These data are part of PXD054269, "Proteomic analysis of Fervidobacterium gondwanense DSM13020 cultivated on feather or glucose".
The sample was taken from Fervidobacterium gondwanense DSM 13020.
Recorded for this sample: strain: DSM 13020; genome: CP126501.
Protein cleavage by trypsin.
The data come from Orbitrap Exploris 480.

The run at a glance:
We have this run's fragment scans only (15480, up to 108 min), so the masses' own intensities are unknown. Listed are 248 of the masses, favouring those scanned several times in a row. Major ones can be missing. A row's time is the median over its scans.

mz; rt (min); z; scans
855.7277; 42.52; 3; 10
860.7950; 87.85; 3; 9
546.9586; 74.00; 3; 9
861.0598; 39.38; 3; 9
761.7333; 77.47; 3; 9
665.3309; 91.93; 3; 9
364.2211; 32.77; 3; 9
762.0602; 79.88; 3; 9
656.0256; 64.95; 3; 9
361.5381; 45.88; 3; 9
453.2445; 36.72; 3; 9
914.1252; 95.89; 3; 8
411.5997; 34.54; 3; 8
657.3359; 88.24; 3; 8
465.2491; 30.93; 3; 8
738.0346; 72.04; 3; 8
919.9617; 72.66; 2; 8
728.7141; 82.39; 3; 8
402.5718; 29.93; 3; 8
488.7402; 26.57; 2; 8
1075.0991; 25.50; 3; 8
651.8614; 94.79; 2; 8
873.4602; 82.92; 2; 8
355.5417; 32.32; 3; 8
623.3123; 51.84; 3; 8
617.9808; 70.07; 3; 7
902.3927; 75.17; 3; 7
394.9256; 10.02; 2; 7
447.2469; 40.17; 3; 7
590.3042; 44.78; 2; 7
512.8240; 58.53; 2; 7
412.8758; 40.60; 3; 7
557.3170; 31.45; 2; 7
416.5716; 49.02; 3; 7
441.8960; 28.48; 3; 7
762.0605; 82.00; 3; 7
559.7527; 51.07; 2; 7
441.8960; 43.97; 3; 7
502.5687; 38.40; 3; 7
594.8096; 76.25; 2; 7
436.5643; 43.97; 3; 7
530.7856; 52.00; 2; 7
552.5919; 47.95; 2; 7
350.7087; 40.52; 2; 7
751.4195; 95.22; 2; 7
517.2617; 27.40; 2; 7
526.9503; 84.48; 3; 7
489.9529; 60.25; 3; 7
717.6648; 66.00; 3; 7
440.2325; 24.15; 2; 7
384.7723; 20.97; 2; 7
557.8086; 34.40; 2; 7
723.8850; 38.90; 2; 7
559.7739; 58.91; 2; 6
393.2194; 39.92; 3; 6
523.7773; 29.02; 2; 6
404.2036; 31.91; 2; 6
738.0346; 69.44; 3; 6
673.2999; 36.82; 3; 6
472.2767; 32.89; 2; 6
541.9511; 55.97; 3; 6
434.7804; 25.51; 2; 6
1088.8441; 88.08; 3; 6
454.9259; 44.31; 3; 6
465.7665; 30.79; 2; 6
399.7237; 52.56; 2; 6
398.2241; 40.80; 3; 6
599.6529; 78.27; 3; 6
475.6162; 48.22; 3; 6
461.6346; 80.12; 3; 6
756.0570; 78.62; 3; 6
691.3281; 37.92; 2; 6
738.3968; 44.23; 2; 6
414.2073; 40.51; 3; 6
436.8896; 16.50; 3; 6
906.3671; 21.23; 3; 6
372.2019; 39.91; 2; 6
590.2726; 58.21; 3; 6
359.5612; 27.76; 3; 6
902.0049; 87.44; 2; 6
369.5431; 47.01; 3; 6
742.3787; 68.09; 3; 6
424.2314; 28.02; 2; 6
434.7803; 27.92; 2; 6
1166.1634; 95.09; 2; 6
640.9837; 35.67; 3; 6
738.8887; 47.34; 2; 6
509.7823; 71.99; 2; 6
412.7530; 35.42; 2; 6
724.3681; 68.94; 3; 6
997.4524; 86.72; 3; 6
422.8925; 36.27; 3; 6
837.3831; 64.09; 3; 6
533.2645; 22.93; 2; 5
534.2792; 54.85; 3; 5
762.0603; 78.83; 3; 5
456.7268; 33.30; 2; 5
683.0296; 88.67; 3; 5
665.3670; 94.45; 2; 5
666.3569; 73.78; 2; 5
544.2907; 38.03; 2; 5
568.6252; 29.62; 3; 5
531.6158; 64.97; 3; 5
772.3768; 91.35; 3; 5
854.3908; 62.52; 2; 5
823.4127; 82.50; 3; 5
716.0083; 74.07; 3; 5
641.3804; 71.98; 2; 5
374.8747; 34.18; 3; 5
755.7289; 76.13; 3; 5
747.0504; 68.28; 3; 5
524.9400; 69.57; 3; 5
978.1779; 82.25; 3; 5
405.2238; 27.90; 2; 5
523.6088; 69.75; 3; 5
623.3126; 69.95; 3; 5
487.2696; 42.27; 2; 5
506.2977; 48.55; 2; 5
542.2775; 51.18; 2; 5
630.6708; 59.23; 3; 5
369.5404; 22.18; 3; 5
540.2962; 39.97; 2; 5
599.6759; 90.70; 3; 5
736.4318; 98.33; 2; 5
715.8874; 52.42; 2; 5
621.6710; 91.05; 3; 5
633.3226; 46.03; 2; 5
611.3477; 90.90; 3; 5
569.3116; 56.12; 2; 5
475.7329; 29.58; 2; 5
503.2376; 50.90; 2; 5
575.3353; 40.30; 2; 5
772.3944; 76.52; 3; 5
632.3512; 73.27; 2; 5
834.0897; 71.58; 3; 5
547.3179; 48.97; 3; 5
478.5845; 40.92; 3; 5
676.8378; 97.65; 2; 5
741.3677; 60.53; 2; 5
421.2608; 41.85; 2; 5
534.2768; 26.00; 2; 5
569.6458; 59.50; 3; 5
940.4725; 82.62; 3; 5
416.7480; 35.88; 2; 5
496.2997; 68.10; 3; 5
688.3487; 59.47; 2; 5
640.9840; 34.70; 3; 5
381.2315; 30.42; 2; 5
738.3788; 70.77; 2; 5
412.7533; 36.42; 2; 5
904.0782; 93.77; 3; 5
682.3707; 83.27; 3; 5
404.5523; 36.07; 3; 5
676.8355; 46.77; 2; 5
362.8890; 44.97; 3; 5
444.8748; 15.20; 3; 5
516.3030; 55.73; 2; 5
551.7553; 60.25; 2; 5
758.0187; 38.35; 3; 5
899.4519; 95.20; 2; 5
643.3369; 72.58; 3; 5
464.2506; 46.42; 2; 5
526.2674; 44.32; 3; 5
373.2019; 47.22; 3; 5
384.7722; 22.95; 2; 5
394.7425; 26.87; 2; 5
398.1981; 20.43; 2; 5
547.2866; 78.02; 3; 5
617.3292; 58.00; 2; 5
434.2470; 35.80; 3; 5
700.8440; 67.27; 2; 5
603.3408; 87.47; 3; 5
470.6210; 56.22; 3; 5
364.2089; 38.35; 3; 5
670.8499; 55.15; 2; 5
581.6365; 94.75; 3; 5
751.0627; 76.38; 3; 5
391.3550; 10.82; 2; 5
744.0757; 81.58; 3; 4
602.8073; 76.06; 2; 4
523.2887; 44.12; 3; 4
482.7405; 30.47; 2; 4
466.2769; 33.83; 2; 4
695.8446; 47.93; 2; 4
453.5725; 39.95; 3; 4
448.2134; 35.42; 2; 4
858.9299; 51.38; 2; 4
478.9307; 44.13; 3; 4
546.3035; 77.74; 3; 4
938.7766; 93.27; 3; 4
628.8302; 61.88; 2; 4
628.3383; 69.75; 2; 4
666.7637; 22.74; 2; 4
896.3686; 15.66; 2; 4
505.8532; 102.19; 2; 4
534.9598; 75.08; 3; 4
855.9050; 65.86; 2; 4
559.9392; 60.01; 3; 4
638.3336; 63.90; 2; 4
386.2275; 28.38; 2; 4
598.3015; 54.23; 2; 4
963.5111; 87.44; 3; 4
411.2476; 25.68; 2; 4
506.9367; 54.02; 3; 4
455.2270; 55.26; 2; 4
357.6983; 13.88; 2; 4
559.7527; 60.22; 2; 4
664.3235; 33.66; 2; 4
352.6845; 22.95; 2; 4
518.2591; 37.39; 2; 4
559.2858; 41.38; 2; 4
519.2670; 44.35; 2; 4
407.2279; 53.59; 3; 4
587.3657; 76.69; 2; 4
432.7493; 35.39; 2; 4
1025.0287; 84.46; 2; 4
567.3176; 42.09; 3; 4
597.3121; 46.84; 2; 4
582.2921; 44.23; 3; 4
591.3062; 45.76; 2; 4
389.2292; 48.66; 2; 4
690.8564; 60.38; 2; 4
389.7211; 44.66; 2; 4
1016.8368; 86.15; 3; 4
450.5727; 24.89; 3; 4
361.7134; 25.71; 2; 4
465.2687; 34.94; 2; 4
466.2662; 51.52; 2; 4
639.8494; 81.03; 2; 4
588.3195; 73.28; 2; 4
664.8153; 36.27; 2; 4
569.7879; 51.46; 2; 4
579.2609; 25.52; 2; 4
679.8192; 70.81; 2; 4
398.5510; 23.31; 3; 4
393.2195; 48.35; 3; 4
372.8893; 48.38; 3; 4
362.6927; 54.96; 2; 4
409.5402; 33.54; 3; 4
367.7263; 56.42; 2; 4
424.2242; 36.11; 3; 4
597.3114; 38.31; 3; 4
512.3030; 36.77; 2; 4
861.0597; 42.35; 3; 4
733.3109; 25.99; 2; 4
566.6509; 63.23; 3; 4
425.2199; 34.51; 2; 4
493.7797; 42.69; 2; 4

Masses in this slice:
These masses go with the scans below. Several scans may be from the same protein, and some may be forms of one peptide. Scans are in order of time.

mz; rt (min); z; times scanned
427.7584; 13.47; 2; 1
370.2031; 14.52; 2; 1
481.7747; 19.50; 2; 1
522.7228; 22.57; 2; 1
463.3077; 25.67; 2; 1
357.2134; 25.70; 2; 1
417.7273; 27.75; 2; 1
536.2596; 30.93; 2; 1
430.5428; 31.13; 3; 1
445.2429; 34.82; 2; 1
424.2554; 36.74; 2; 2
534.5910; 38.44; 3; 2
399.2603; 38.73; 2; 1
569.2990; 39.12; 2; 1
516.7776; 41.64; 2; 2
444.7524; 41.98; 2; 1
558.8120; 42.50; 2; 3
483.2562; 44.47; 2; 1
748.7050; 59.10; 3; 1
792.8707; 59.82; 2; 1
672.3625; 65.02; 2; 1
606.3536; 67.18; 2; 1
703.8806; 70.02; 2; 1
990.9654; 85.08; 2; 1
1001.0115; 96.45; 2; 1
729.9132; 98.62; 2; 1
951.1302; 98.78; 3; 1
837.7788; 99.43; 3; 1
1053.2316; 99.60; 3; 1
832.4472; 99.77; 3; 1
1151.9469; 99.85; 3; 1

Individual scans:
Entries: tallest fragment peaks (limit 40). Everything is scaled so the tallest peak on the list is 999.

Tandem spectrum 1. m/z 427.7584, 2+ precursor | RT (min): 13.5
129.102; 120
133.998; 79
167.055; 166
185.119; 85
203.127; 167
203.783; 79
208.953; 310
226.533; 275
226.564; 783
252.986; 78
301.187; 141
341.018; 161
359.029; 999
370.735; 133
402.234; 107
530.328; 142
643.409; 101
Ranking:
  NPIKTPGK (prob. 98%)
From: ABC-type transport system, substrate-binding protein (SAMN02745226_01746, A0A1M7T9A5)
Peak assignments:
y1-H2O	129.102
y3	301.187
y7++	370.735
y4	402.234
y5	530.328
y6	643.409

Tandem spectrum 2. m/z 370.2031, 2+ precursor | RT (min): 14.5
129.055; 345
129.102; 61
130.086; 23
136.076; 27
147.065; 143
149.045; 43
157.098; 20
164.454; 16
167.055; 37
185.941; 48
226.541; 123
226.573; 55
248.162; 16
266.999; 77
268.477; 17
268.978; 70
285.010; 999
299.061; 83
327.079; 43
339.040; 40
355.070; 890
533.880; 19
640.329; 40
Ranking:
  VGYTATK (prob. 90%)
From: L-aspartate aminotransferase apoenzyme (SAMN02745226_00886, A0A1M7SHX9)
Peak assignments:
a2	129.102
y1-NH3	130.086
Y immonium	136.076
b2	157.098
y2	248.162
y6	640.329

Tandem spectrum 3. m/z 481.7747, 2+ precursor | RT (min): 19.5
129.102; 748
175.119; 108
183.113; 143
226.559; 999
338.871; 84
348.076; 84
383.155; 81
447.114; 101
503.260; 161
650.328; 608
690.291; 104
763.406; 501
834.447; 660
Ranking:
  KAIFEAQR (prob. 99%)
From: ABC-type transport system, substrate-binding protein (SAMN02745226_01746, A0A1M7T9A5)
Peak assignments:
y1	175.119
b2-NH3	183.113
y4	503.260
y5	650.328
y6	763.406
y7	834.447

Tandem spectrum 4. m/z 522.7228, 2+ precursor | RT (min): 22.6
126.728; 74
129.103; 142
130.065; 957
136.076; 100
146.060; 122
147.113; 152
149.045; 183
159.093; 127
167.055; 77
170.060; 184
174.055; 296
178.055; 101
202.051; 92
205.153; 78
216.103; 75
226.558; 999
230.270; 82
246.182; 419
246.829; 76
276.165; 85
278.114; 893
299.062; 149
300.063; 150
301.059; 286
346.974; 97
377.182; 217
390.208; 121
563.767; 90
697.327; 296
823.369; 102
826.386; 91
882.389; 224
Ranking: not identified

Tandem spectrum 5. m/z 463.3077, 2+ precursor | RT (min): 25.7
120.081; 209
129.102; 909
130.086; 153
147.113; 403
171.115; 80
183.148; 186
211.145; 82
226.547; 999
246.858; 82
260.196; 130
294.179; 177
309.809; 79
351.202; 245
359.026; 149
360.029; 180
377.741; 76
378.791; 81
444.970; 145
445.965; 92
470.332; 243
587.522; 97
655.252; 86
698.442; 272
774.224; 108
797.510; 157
Ranking:
  KVVEPLLK (prob. 95%)
From: Chaperonin GroEL (groEL, A0A1M7RV09)
Peak assignments:
y1-H2O	129.102
y1-NH3	130.086
y1	147.113
b2-NH3	211.145
y2	260.196
y4	470.332
y6	698.442
y7	797.510

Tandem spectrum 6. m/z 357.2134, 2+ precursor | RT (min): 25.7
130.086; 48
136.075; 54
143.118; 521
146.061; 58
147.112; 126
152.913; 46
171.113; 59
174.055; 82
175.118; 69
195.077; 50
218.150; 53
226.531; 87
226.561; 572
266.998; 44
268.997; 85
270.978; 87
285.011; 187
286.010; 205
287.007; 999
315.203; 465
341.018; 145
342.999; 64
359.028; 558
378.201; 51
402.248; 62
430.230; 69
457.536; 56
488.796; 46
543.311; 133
Ranking:
  GIIDPAK (prob. 98%)
From: Chaperonin GroEL (groEL, A0A1M7RV09)
Peak assignments:
y1-NH3	130.086
a2	143.118
y1	147.112
b2	171.113
y2	218.150
y3	315.203
y4	430.230
y5	543.311

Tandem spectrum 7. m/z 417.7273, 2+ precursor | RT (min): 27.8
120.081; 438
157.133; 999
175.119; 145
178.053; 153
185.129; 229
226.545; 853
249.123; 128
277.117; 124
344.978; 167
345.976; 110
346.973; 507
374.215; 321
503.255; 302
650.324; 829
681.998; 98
Relative to scan 3, this peptide measures about 128.09 Da lighter. Recurring here: scan 3's y1, y4 and y5.
Ranking:
  AIFEAQR (prob. 95%)
From: ABC-type transport system, substrate-binding protein (SAMN02745226_01746, A0A1M7T9A5)
Peak assignments:
F immonium	120.081
a2	157.133
y1	175.119
b2	185.129
int. FE-CO	249.123
int. FE	277.117
y3	374.215
y4	503.255
y5	650.324

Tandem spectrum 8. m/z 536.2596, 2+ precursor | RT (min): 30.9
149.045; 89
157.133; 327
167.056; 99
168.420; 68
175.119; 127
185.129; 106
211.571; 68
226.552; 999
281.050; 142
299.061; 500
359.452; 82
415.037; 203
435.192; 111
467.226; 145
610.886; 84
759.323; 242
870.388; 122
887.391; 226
Ranking:
  ALQYEYER (prob. 98%)
From: Aspartyl/glutamyl-tRNA(Asn/Gln) amidotransferase subunit B (gatB, A0A1M7SV58)
Peak assignments:
a2	157.133
y1	175.119
b2	185.129
y6-H2O++	435.192
y3	467.226
y6	887.391

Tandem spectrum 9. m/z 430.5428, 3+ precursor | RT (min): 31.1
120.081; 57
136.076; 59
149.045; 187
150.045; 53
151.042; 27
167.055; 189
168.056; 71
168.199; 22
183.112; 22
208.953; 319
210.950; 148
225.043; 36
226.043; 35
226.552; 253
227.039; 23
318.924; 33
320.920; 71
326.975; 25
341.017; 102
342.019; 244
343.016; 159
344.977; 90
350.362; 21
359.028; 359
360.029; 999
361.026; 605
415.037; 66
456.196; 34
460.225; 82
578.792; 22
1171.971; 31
Ranking:
  NHGFFQVGNNR (prob. 60%)
  none of these (prob. 40%)
From: dTDP-4-amino-4,6-dideoxygalactose transaminase (SAMN02745226_02003, A0A1M7THM4), if the peptide is right
Peak assignments:
F immonium	120.081
b4	456.196
y4	460.225

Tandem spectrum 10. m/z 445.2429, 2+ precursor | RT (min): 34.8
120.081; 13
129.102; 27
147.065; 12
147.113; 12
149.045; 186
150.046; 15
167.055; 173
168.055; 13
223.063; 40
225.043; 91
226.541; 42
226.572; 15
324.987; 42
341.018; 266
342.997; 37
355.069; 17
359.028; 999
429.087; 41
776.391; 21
Ranking:
  IDQWTVK (prob. 90%)
From: ABC-type transport system, substrate-binding protein (SAMN02745226_01746, A0A1M7T9A5)
Peak assignments:
y1-H2O	129.102
y1	147.113
y6	776.391

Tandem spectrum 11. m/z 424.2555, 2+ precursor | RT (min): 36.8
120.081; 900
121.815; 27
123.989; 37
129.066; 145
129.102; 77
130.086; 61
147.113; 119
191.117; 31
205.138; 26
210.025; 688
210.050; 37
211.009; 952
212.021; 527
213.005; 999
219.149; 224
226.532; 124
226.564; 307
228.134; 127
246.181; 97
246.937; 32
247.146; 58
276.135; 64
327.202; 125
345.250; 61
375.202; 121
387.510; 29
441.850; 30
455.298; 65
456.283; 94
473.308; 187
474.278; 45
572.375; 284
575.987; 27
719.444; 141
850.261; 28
Ranking:
  GAFVQVVK (prob. 99%)
From: ABC-type transport system, substrate-binding protein (SAMN02745226_01746, A0A1M7T9A5)
Peak assignments:
F immonium	120.081
b2	129.066
y1-H2O	129.102
y1-NH3	130.086
y1	147.113
y2	246.181
b3	276.135
int. VQV	327.202
y3	345.250
b4	375.202
y4-H2O	455.298
y4-NH3	456.283
y4	473.308
y5	572.375
y6	719.444

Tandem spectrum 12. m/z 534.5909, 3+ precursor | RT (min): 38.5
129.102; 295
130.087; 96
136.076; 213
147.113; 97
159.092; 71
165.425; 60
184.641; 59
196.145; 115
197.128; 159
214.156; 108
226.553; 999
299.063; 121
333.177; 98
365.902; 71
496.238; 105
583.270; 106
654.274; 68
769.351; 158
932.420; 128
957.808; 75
Ranking:
  QIANDKYWSYGEK (prob. 99%)
From: ABC-type transport system, substrate-binding protein (SAMN02745226_01746, A0A1M7T9A5)
Peak assignments:
y1-H2O	129.102
y1-NH3	130.087
Y immonium	136.076
y1	147.113
W immonium	159.092
a2	214.156
y3	333.177
y4	496.238
y5	583.270
y6	769.351
y7	932.420

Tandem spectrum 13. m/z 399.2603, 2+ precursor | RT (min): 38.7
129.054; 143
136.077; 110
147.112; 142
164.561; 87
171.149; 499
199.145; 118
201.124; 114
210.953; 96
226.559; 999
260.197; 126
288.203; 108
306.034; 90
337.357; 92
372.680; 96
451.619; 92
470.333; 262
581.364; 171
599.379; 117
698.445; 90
Compared with scan 5, this peptide measures about 128.09 Da lighter. Shared peaks include that scan's y1, y2, y4 and y6.
Ranking:
  VVEPLLK (prob. 99%)
From: Chaperonin GroEL (groEL, A0A1M7RV09)
Peak assignments:
y1	147.112
a2	171.149
b2	199.145
y2	260.197
y4	470.333
y5-H2O	581.364
y5	599.379
y6	698.445

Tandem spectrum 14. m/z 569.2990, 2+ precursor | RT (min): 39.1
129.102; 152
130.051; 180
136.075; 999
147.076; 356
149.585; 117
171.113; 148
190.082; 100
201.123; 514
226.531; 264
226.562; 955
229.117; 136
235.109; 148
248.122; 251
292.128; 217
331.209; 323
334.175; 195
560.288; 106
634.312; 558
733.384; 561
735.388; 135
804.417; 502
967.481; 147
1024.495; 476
Ranking:
  IGYAVSTDGVR (prob. 99%)
From: Predicted glycosyl hydrolase, GH43/DUF377 family (SAMN02745226_01311, A0A1M7SVR1)
Peak assignments:
Y immonium	136.075
b2	171.113
int. YA	235.109
int. GYA	292.128
y3	331.209
b3	334.175
p-H2O++	560.288
y6	634.312
y7	733.384
y8	804.417
y9	967.481
y10	1024.495

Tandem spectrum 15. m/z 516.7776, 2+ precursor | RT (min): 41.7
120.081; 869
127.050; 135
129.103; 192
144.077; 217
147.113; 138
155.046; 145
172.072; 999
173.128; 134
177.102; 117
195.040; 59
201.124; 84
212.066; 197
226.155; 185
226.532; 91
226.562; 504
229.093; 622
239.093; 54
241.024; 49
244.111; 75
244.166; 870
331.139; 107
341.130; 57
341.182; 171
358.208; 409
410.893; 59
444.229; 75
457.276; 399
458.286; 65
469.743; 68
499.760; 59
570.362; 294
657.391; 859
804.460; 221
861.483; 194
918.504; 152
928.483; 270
Ranking:
  NGGFSIVNPK (prob. 99%)
From: ABC-type transport system, substrate-binding protein (SAMN02745226_01746, A0A1M7T9A5)
Peak assignments:
F immonium	120.081
y1-H2O	129.103
a2	144.077
y1	147.113
b2-NH3	155.046
b2	172.072
int. SI-CO	173.128
int. SI	201.124
b3-NH3	212.066
y2-H2O	226.155
b3	229.093
y2	244.166
y3-NH3	341.182
y3	358.208
y4	457.276
y5	570.362
y6	657.391
y7	804.460
y8	861.483
y9	918.504

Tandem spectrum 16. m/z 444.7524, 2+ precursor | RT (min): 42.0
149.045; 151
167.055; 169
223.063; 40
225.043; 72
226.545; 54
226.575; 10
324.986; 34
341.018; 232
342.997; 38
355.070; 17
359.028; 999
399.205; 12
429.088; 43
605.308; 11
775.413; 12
Ranking:
  LGLALNC(cam)K (prob. 90%)
From: Aspartyl/glutamyl-tRNA(Asn/Gln) amidotransferase subunit B (gatB, A0A1M7SV58)
Peak assignments:
y5	605.308
y7	775.413

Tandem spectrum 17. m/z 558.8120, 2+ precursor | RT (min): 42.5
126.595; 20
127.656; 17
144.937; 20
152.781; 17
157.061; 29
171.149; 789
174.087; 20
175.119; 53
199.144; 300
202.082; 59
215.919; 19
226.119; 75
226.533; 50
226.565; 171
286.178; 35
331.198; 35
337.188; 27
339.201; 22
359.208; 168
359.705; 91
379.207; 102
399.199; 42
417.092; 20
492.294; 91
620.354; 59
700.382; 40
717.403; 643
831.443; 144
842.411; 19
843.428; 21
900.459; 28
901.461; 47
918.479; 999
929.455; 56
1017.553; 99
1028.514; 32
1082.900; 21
Ranking:
  VVSNPQLGFR (prob. 99%)
From: ABC-type transport system, substrate-binding protein (SAMN02745226_01746, A0A1M7T9A5)
Peak assignments:
a2	171.149
int. SN-CO	174.087
y1	175.119
b2	199.144
int. SN	202.082
int. PQ	226.119
b3	286.178
int. PQL	339.201
y6++	359.208
y3	379.207
y4	492.294
y5	620.354
y6-NH3	700.382
y6	717.403
y7	831.443
y8-H2O	900.459
y8-NH3	901.461
y8	918.479
y9	1017.553

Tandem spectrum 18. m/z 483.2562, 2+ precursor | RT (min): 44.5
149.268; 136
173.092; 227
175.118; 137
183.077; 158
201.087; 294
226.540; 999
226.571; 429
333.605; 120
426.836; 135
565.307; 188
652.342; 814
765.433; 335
Ranking:
  EAISNYLR (prob. 99%)
From: L-aspartate aminotransferase apoenzyme (SAMN02745226_00886, A0A1M7SHX9)
Peak assignments:
a2	173.092
y1	175.118
b2-H2O	183.077
b2	201.087
y4	565.307
y5	652.342
y6	765.433

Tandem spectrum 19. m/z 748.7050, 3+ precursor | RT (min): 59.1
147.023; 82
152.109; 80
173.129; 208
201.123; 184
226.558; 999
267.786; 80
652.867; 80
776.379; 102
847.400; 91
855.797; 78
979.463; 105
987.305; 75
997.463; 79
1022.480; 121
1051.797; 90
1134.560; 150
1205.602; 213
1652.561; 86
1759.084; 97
Ranking:
  LSSTDDIAHVASISANSEEIGK (prob. 60%)
  none of these (prob. 40%)
From: Chaperonin GroEL (groEL, A0A1M7RV09), if the peptide is right
Peak assignments:
a2	173.129
b2	201.123
y7	776.379
y20++	1022.480
y11	1134.560
y12	1205.602

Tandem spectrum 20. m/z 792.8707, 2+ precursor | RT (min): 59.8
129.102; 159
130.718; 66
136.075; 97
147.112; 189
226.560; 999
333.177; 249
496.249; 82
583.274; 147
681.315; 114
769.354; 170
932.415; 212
Compared with scan 12, the neutral mass is about 17.02 Da lighter. Recurring here: scan 12's y1, y3, y5, y6 and y7.
Ranking:
  (pyro)-QIANDKYWSYGEK (prob. 99%)
From: ABC-type transport system, substrate-binding protein (SAMN02745226_01746, A0A1M7T9A5)
Peak assignments:
y1-H2O	129.102
Y immonium	136.075
y1	147.112
y3	333.177
y5	583.274
y6	769.354
y7	932.415

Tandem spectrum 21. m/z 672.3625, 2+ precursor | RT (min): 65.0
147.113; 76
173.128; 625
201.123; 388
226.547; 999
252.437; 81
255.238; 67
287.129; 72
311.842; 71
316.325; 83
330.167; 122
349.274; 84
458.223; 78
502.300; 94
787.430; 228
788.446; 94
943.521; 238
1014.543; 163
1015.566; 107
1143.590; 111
Ranking:
  SLEAGVDAVANAVK (prob. 99%)
From: Chaperonin GroEL (groEL, A0A1M7RV09)
Peak assignments:
y1	147.113
a2	173.128
b2	201.123
b3	330.167
b5	458.223
y5	502.300
y8	787.430
y10	943.521
y12	1143.590

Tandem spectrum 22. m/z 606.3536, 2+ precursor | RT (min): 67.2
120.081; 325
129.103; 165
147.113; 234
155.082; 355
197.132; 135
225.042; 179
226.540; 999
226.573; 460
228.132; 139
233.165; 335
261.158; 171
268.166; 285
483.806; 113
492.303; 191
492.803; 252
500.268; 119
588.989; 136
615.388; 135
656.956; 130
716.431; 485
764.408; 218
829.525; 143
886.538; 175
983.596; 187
Ranking:
  IDPGITALNLGK (prob. 99%)
From: ABC-type transport system, substrate-binding protein (SAMN02745226_01746, A0A1M7T9A5)
Peak assignments:
y1-H2O	129.103
y1	147.113
int. PGI	268.166
y10++	492.303
y6	615.388
y7	716.431
y8	829.525
y9	886.538
y10	983.596

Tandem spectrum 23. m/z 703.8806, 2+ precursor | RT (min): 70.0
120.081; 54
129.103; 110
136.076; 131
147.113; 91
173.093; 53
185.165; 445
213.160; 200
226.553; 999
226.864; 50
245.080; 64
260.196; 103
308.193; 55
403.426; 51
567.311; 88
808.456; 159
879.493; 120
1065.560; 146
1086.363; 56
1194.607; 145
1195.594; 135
Ranking:
  VIEDAAGALGSLYK (prob. 90%)
From: dTDP-4-amino-4,6-dideoxygalactose transaminase (SAMN02745226_02003, A0A1M7THM4)
Peak assignments:
y1-H2O	129.103
Y immonium	136.076
y1	147.113
a2	185.165
b2	213.160
y5	567.311
y8	808.456
y9	879.493
y11	1065.560
y12	1194.607

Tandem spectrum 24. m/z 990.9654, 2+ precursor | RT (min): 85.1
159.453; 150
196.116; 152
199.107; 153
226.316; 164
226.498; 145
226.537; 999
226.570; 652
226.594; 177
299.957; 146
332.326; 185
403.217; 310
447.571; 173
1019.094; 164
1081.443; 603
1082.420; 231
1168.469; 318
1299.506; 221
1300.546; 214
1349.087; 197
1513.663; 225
Ranking:
  AVPTVTLMSPGMDYDPMR (prob. 90%)
From: ABC-type transport system, substrate-binding protein (SAMN02745226_01746, A0A1M7T9A5)
Peak assignments:
y3	403.217
y9	1081.443
y10	1168.469
y11	1299.506
y13	1513.663

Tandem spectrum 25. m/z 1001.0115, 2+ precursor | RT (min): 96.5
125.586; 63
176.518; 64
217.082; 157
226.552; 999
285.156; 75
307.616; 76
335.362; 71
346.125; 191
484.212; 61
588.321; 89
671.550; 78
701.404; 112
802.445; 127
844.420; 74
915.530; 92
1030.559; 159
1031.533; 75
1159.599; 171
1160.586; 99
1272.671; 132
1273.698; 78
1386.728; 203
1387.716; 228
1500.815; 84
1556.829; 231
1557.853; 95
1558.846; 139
Ranking:
  SEEVGINLEDLTLQDLGR (prob. 99%)
From: Chaperonin GroEL (groEL, A0A1M7RV09)
Peak assignments:
b2	217.082
int. GIN	285.156
b3	346.125
b5-H2O	484.212
y5	588.321
y6	701.404
y7	802.445
y8	915.530
y9	1030.559
y10	1159.599
y11	1272.671
y12	1386.728
y14	1556.829

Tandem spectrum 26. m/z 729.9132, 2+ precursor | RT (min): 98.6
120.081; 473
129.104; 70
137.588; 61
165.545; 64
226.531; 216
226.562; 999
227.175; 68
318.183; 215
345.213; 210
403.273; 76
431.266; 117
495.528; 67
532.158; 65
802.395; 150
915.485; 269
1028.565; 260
Ranking:
  LGFILLDLNDPTK (prob. 90%)
From: Predicted glycosyl hydrolase, GH43/DUF377 family (SAMN02745226_01311, A0A1M7SVR1)
Peak assignments:
F immonium	120.081
y1-H2O	129.104
int. IL	227.175
b3	318.183
y3	345.213
a4	403.273
b4	431.266
y7	802.395
y8	915.485
y9	1028.565

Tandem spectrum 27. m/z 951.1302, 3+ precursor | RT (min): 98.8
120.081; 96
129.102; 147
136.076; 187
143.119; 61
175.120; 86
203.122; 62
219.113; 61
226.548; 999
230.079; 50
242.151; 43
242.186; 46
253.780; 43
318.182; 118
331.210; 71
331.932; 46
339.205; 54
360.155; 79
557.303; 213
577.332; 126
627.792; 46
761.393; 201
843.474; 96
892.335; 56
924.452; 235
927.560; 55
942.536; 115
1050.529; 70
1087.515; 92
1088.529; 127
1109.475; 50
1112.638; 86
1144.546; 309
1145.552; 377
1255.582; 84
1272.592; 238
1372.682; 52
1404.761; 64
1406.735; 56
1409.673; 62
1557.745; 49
Ranking:
  TSIKFPFDNMLDGIQGYYGFPEGVR (prob. 99%)
From: ABC-type transport system, substrate-binding protein (SAMN02745226_01746, A0A1M7T9A5)
Peak assignments:
F immonium	120.081
Y immonium	136.076
y1	175.120
int. DN	230.079
int. IQ	242.151
int. IK	242.186
y3	331.210
int. PFD	360.155
y5	557.303
b5	577.332
y11-H2O++	627.792
y7	761.393
y8	924.452
b9	1050.529
y9	1087.515
y10	1144.546
y10 isotope	1145.552
y11-NH3	1255.582
y11	1272.592
b12	1409.673
y14	1557.745

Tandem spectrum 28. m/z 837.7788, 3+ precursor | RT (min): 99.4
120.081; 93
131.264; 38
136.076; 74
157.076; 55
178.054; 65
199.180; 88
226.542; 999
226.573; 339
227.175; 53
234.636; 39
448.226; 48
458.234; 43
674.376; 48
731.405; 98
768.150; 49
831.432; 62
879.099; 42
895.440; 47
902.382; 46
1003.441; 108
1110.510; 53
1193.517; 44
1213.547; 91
Ranking:
  LLAEDLPYIILFTNPM(ox)IEAYR (prob. 60%)
  none of these (prob. 40%)
From: ABC-type transport system, substrate-binding protein (SAMN02745226_01746, A0A1M7T9A5), if the peptide is right
Peak assignments:
F immonium	120.081
Y immonium	136.076
a2	199.180
b2	227.175
y7++	448.226
y7-CH4SO	831.432
y7	895.440
y9	1110.510

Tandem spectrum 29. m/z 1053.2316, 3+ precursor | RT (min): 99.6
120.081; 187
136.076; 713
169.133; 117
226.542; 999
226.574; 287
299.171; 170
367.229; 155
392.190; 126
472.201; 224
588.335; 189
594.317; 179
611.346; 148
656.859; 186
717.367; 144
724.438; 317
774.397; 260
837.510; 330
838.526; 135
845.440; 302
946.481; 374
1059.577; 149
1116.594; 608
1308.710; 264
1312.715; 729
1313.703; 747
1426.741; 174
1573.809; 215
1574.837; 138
Ranking:
  QVAIQALIAGDIDYIFNPVGLTAGEAEQLK (prob. 99%)
From: ABC-type transport system, substrate-binding protein (SAMN02745226_01746, A0A1M7T9A5)
Peak assignments:
F immonium	120.081
Y immonium	136.076
b3	299.171
y5	588.335
b6-NH3	594.317
b6	611.346
y13++	656.859
y6	717.367
b7	724.438
y7	774.397
b8	837.510
y8	845.440
y9	946.481
y10	1059.577
y11	1116.594
b13	1308.710
y13	1312.715
y14	1426.741
y15	1573.809

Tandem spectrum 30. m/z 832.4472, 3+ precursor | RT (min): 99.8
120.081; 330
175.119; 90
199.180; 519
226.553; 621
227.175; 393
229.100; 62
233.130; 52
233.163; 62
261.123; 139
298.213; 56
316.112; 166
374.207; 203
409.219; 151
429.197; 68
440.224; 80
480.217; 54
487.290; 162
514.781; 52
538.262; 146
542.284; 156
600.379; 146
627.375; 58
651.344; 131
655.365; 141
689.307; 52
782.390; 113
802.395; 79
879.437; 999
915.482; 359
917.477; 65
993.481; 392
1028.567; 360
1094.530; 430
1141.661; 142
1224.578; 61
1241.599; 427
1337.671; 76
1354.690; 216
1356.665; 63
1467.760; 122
Ranking:
  LLAEDLPYIILFTNPMIEAYR (prob. 99%)
From: ABC-type transport system, substrate-binding protein (SAMN02745226_01746, A0A1M7T9A5)
Peak assignments:
F immonium	120.081
y1	175.119
a2	199.180
b2	227.175
int. PM	229.100
y4-NH3++	261.123
b3	298.213
int. AED	316.112
int. LPY	374.207
y3	409.219
int. LAED	429.197
y7++	440.224
int. LPYI	487.290
y4	538.262
b5	542.284
int. PYIIL	600.379
a6	627.375
y5	651.344
b6	655.365
y6	782.390
y7	879.437
b8	915.482
y8	993.481
b9	1028.567
y9	1094.530
b10	1141.661
y10-NH3	1224.578
y10	1241.599
y11-NH3	1337.671
y11	1354.690
y12	1467.760

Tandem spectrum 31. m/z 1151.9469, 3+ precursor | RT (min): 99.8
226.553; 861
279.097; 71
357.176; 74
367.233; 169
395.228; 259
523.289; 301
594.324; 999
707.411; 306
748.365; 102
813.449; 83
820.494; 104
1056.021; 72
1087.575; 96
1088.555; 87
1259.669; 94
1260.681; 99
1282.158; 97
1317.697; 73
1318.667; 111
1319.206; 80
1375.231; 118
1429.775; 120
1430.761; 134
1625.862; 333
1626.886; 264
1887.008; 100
Ranking:
  (pyro)-QVAIQALIAGDIDYIFNPVGLTAGEAEQLKGQK (prob. 90%)
From: ABC-type transport system, substrate-binding protein (SAMN02745226_01746, A0A1M7T9A5)
Peak assignments:
int. DY	279.097
int. IAGD	357.176
a4	367.233
b4	395.228
b5	523.289
b6	594.324
b7	707.411
y16++	813.449
b8	820.494
y10	1087.575
y12	1259.669
y12 isotope	1260.681
y24++	1282.158
y25++	1317.697
y14	1429.775
y27++	1430.761
y18	1887.008

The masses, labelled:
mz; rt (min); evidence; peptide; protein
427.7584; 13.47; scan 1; NPIKTPGK; ABC-type transport system, substrate-binding protein (A0A1M7T9A5)
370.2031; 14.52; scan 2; VGYTATK; L-aspartate aminotransferase apoenzyme (A0A1M7SHX9)
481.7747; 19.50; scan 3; KAIFEAQR; ABC-type transport system, substrate-binding protein (A0A1M7T9A5)
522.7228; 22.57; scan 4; no label; -
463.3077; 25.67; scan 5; KVVEPLLK; groEL
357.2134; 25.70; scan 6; GIIDPAK; groEL
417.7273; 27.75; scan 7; AIFEAQR; ABC-type transport system, substrate-binding protein (A0A1M7T9A5)
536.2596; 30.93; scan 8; ALQYEYER; gatB
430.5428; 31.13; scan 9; NHGFFQVGNNR (uncertain); dTDP-4-amino-4,6-dideoxygalactose transaminase (A0A1M7THM4), if the peptide is right
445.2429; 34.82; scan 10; IDQWTVK; ABC-type transport system, substrate-binding protein (A0A1M7T9A5)
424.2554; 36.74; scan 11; GAFVQVVK; ABC-type transport system, substrate-binding protein (A0A1M7T9A5)
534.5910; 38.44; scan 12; QIANDKYWSYGEK; ABC-type transport system, substrate-binding protein (A0A1M7T9A5)
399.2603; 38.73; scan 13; VVEPLLK; groEL
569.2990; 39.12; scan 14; IGYAVSTDGVR; Predicted glycosyl hydrolase, GH43/DUF377 family (A0A1M7SVR1)
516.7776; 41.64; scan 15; NGGFSIVNPK; ABC-type transport system, substrate-binding protein (A0A1M7T9A5)
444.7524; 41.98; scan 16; LGLALNC(cam)K; gatB
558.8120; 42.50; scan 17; VVSNPQLGFR; ABC-type transport system, substrate-binding protein (A0A1M7T9A5)
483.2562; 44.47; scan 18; EAISNYLR; L-aspartate aminotransferase apoenzyme (A0A1M7SHX9)
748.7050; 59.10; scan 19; LSSTDDIAHVASISANSEEIGK (uncertain); groEL, if the peptide is right
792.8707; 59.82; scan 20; (pyro)-QIANDKYWSYGEK; ABC-type transport system, substrate-binding protein (A0A1M7T9A5)
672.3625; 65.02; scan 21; SLEAGVDAVANAVK; groEL
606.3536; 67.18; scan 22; IDPGITALNLGK; ABC-type transport system, substrate-binding protein (A0A1M7T9A5)
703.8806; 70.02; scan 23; VIEDAAGALGSLYK; dTDP-4-amino-4,6-dideoxygalactose transaminase (A0A1M7THM4)
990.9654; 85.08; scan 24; AVPTVTLMSPGMDYDPMR; ABC-type transport system, substrate-binding protein (A0A1M7T9A5)
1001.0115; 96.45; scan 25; SEEVGINLEDLTLQDLGR; groEL
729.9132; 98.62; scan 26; LGFILLDLNDPTK; Predicted glycosyl hydrolase, GH43/DUF377 family (A0A1M7SVR1)
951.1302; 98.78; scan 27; TSIKFPFDNMLDGIQGYYGFPEGVR; ABC-type transport system, substrate-binding protein (A0A1M7T9A5)
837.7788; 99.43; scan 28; LLAEDLPYIILFTNPM(ox)IEAYR (uncertain); ABC-type transport system, substrate-binding protein (A0A1M7T9A5), if the peptide is right
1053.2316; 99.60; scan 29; QVAIQALIAGDIDYIFNPVGLTAGEAEQLK; ABC-type transport system, substrate-binding protein (A0A1M7T9A5)
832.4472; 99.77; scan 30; LLAEDLPYIILFTNPMIEAYR; ABC-type transport system, substrate-binding protein (A0A1M7T9A5)
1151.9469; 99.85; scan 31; (pyro)-QVAIQALIAGDIDYIFNPVGLTAGEAEQLKGQK; ABC-type transport system, substrate-binding protein (A0A1M7T9A5)

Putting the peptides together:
- Scans 1, 3, 7, 10, 11, 12, 15, 17, 20, 22, 24, 27, 29, 30 and 31: 14 peptides of ABC-type transport system, substrate-binding protein (SAMN02745226_01746, A0A1M7T9A5). These scans cover residues 136-142, 191-202, 206-226, 232-241, 279-311, 315-324, 421-428, 437-454 and 550-603 of its 606 residues. Scan 28 may belong here too.
- Scans 2 and 18: 2 peptides of L-aspartate aminotransferase apoenzyme (SAMN02745226_00886, A0A1M7SHX9). These scans cover residues 71-78 and 240-246 of its 375 residues.
- Scans 5, 6, 13, 21 and 25: 5 peptides of Chaperonin GroEL (groEL, A0A1M7RV09). These scans cover residues 14-27, 300-317, 422-429 and 492-498 of its 538 residues. Scan 19 may belong here too.
- Scans 8 and 16: 2 peptides of Aspartyl/glutamyl-tRNA(Asn/Gln) amidotransferase subunit B (gatB, A0A1M7SV58). These scans cover residues 65-72 and 228-235 of its 477 residues.
- Scans 14 and 26: 2 peptides of Predicted glycosyl hydrolase, GH43/DUF377 family (SAMN02745226_01311, A0A1M7SVR1). These scans cover residues 54-64 and 218-230 of its 295 residues.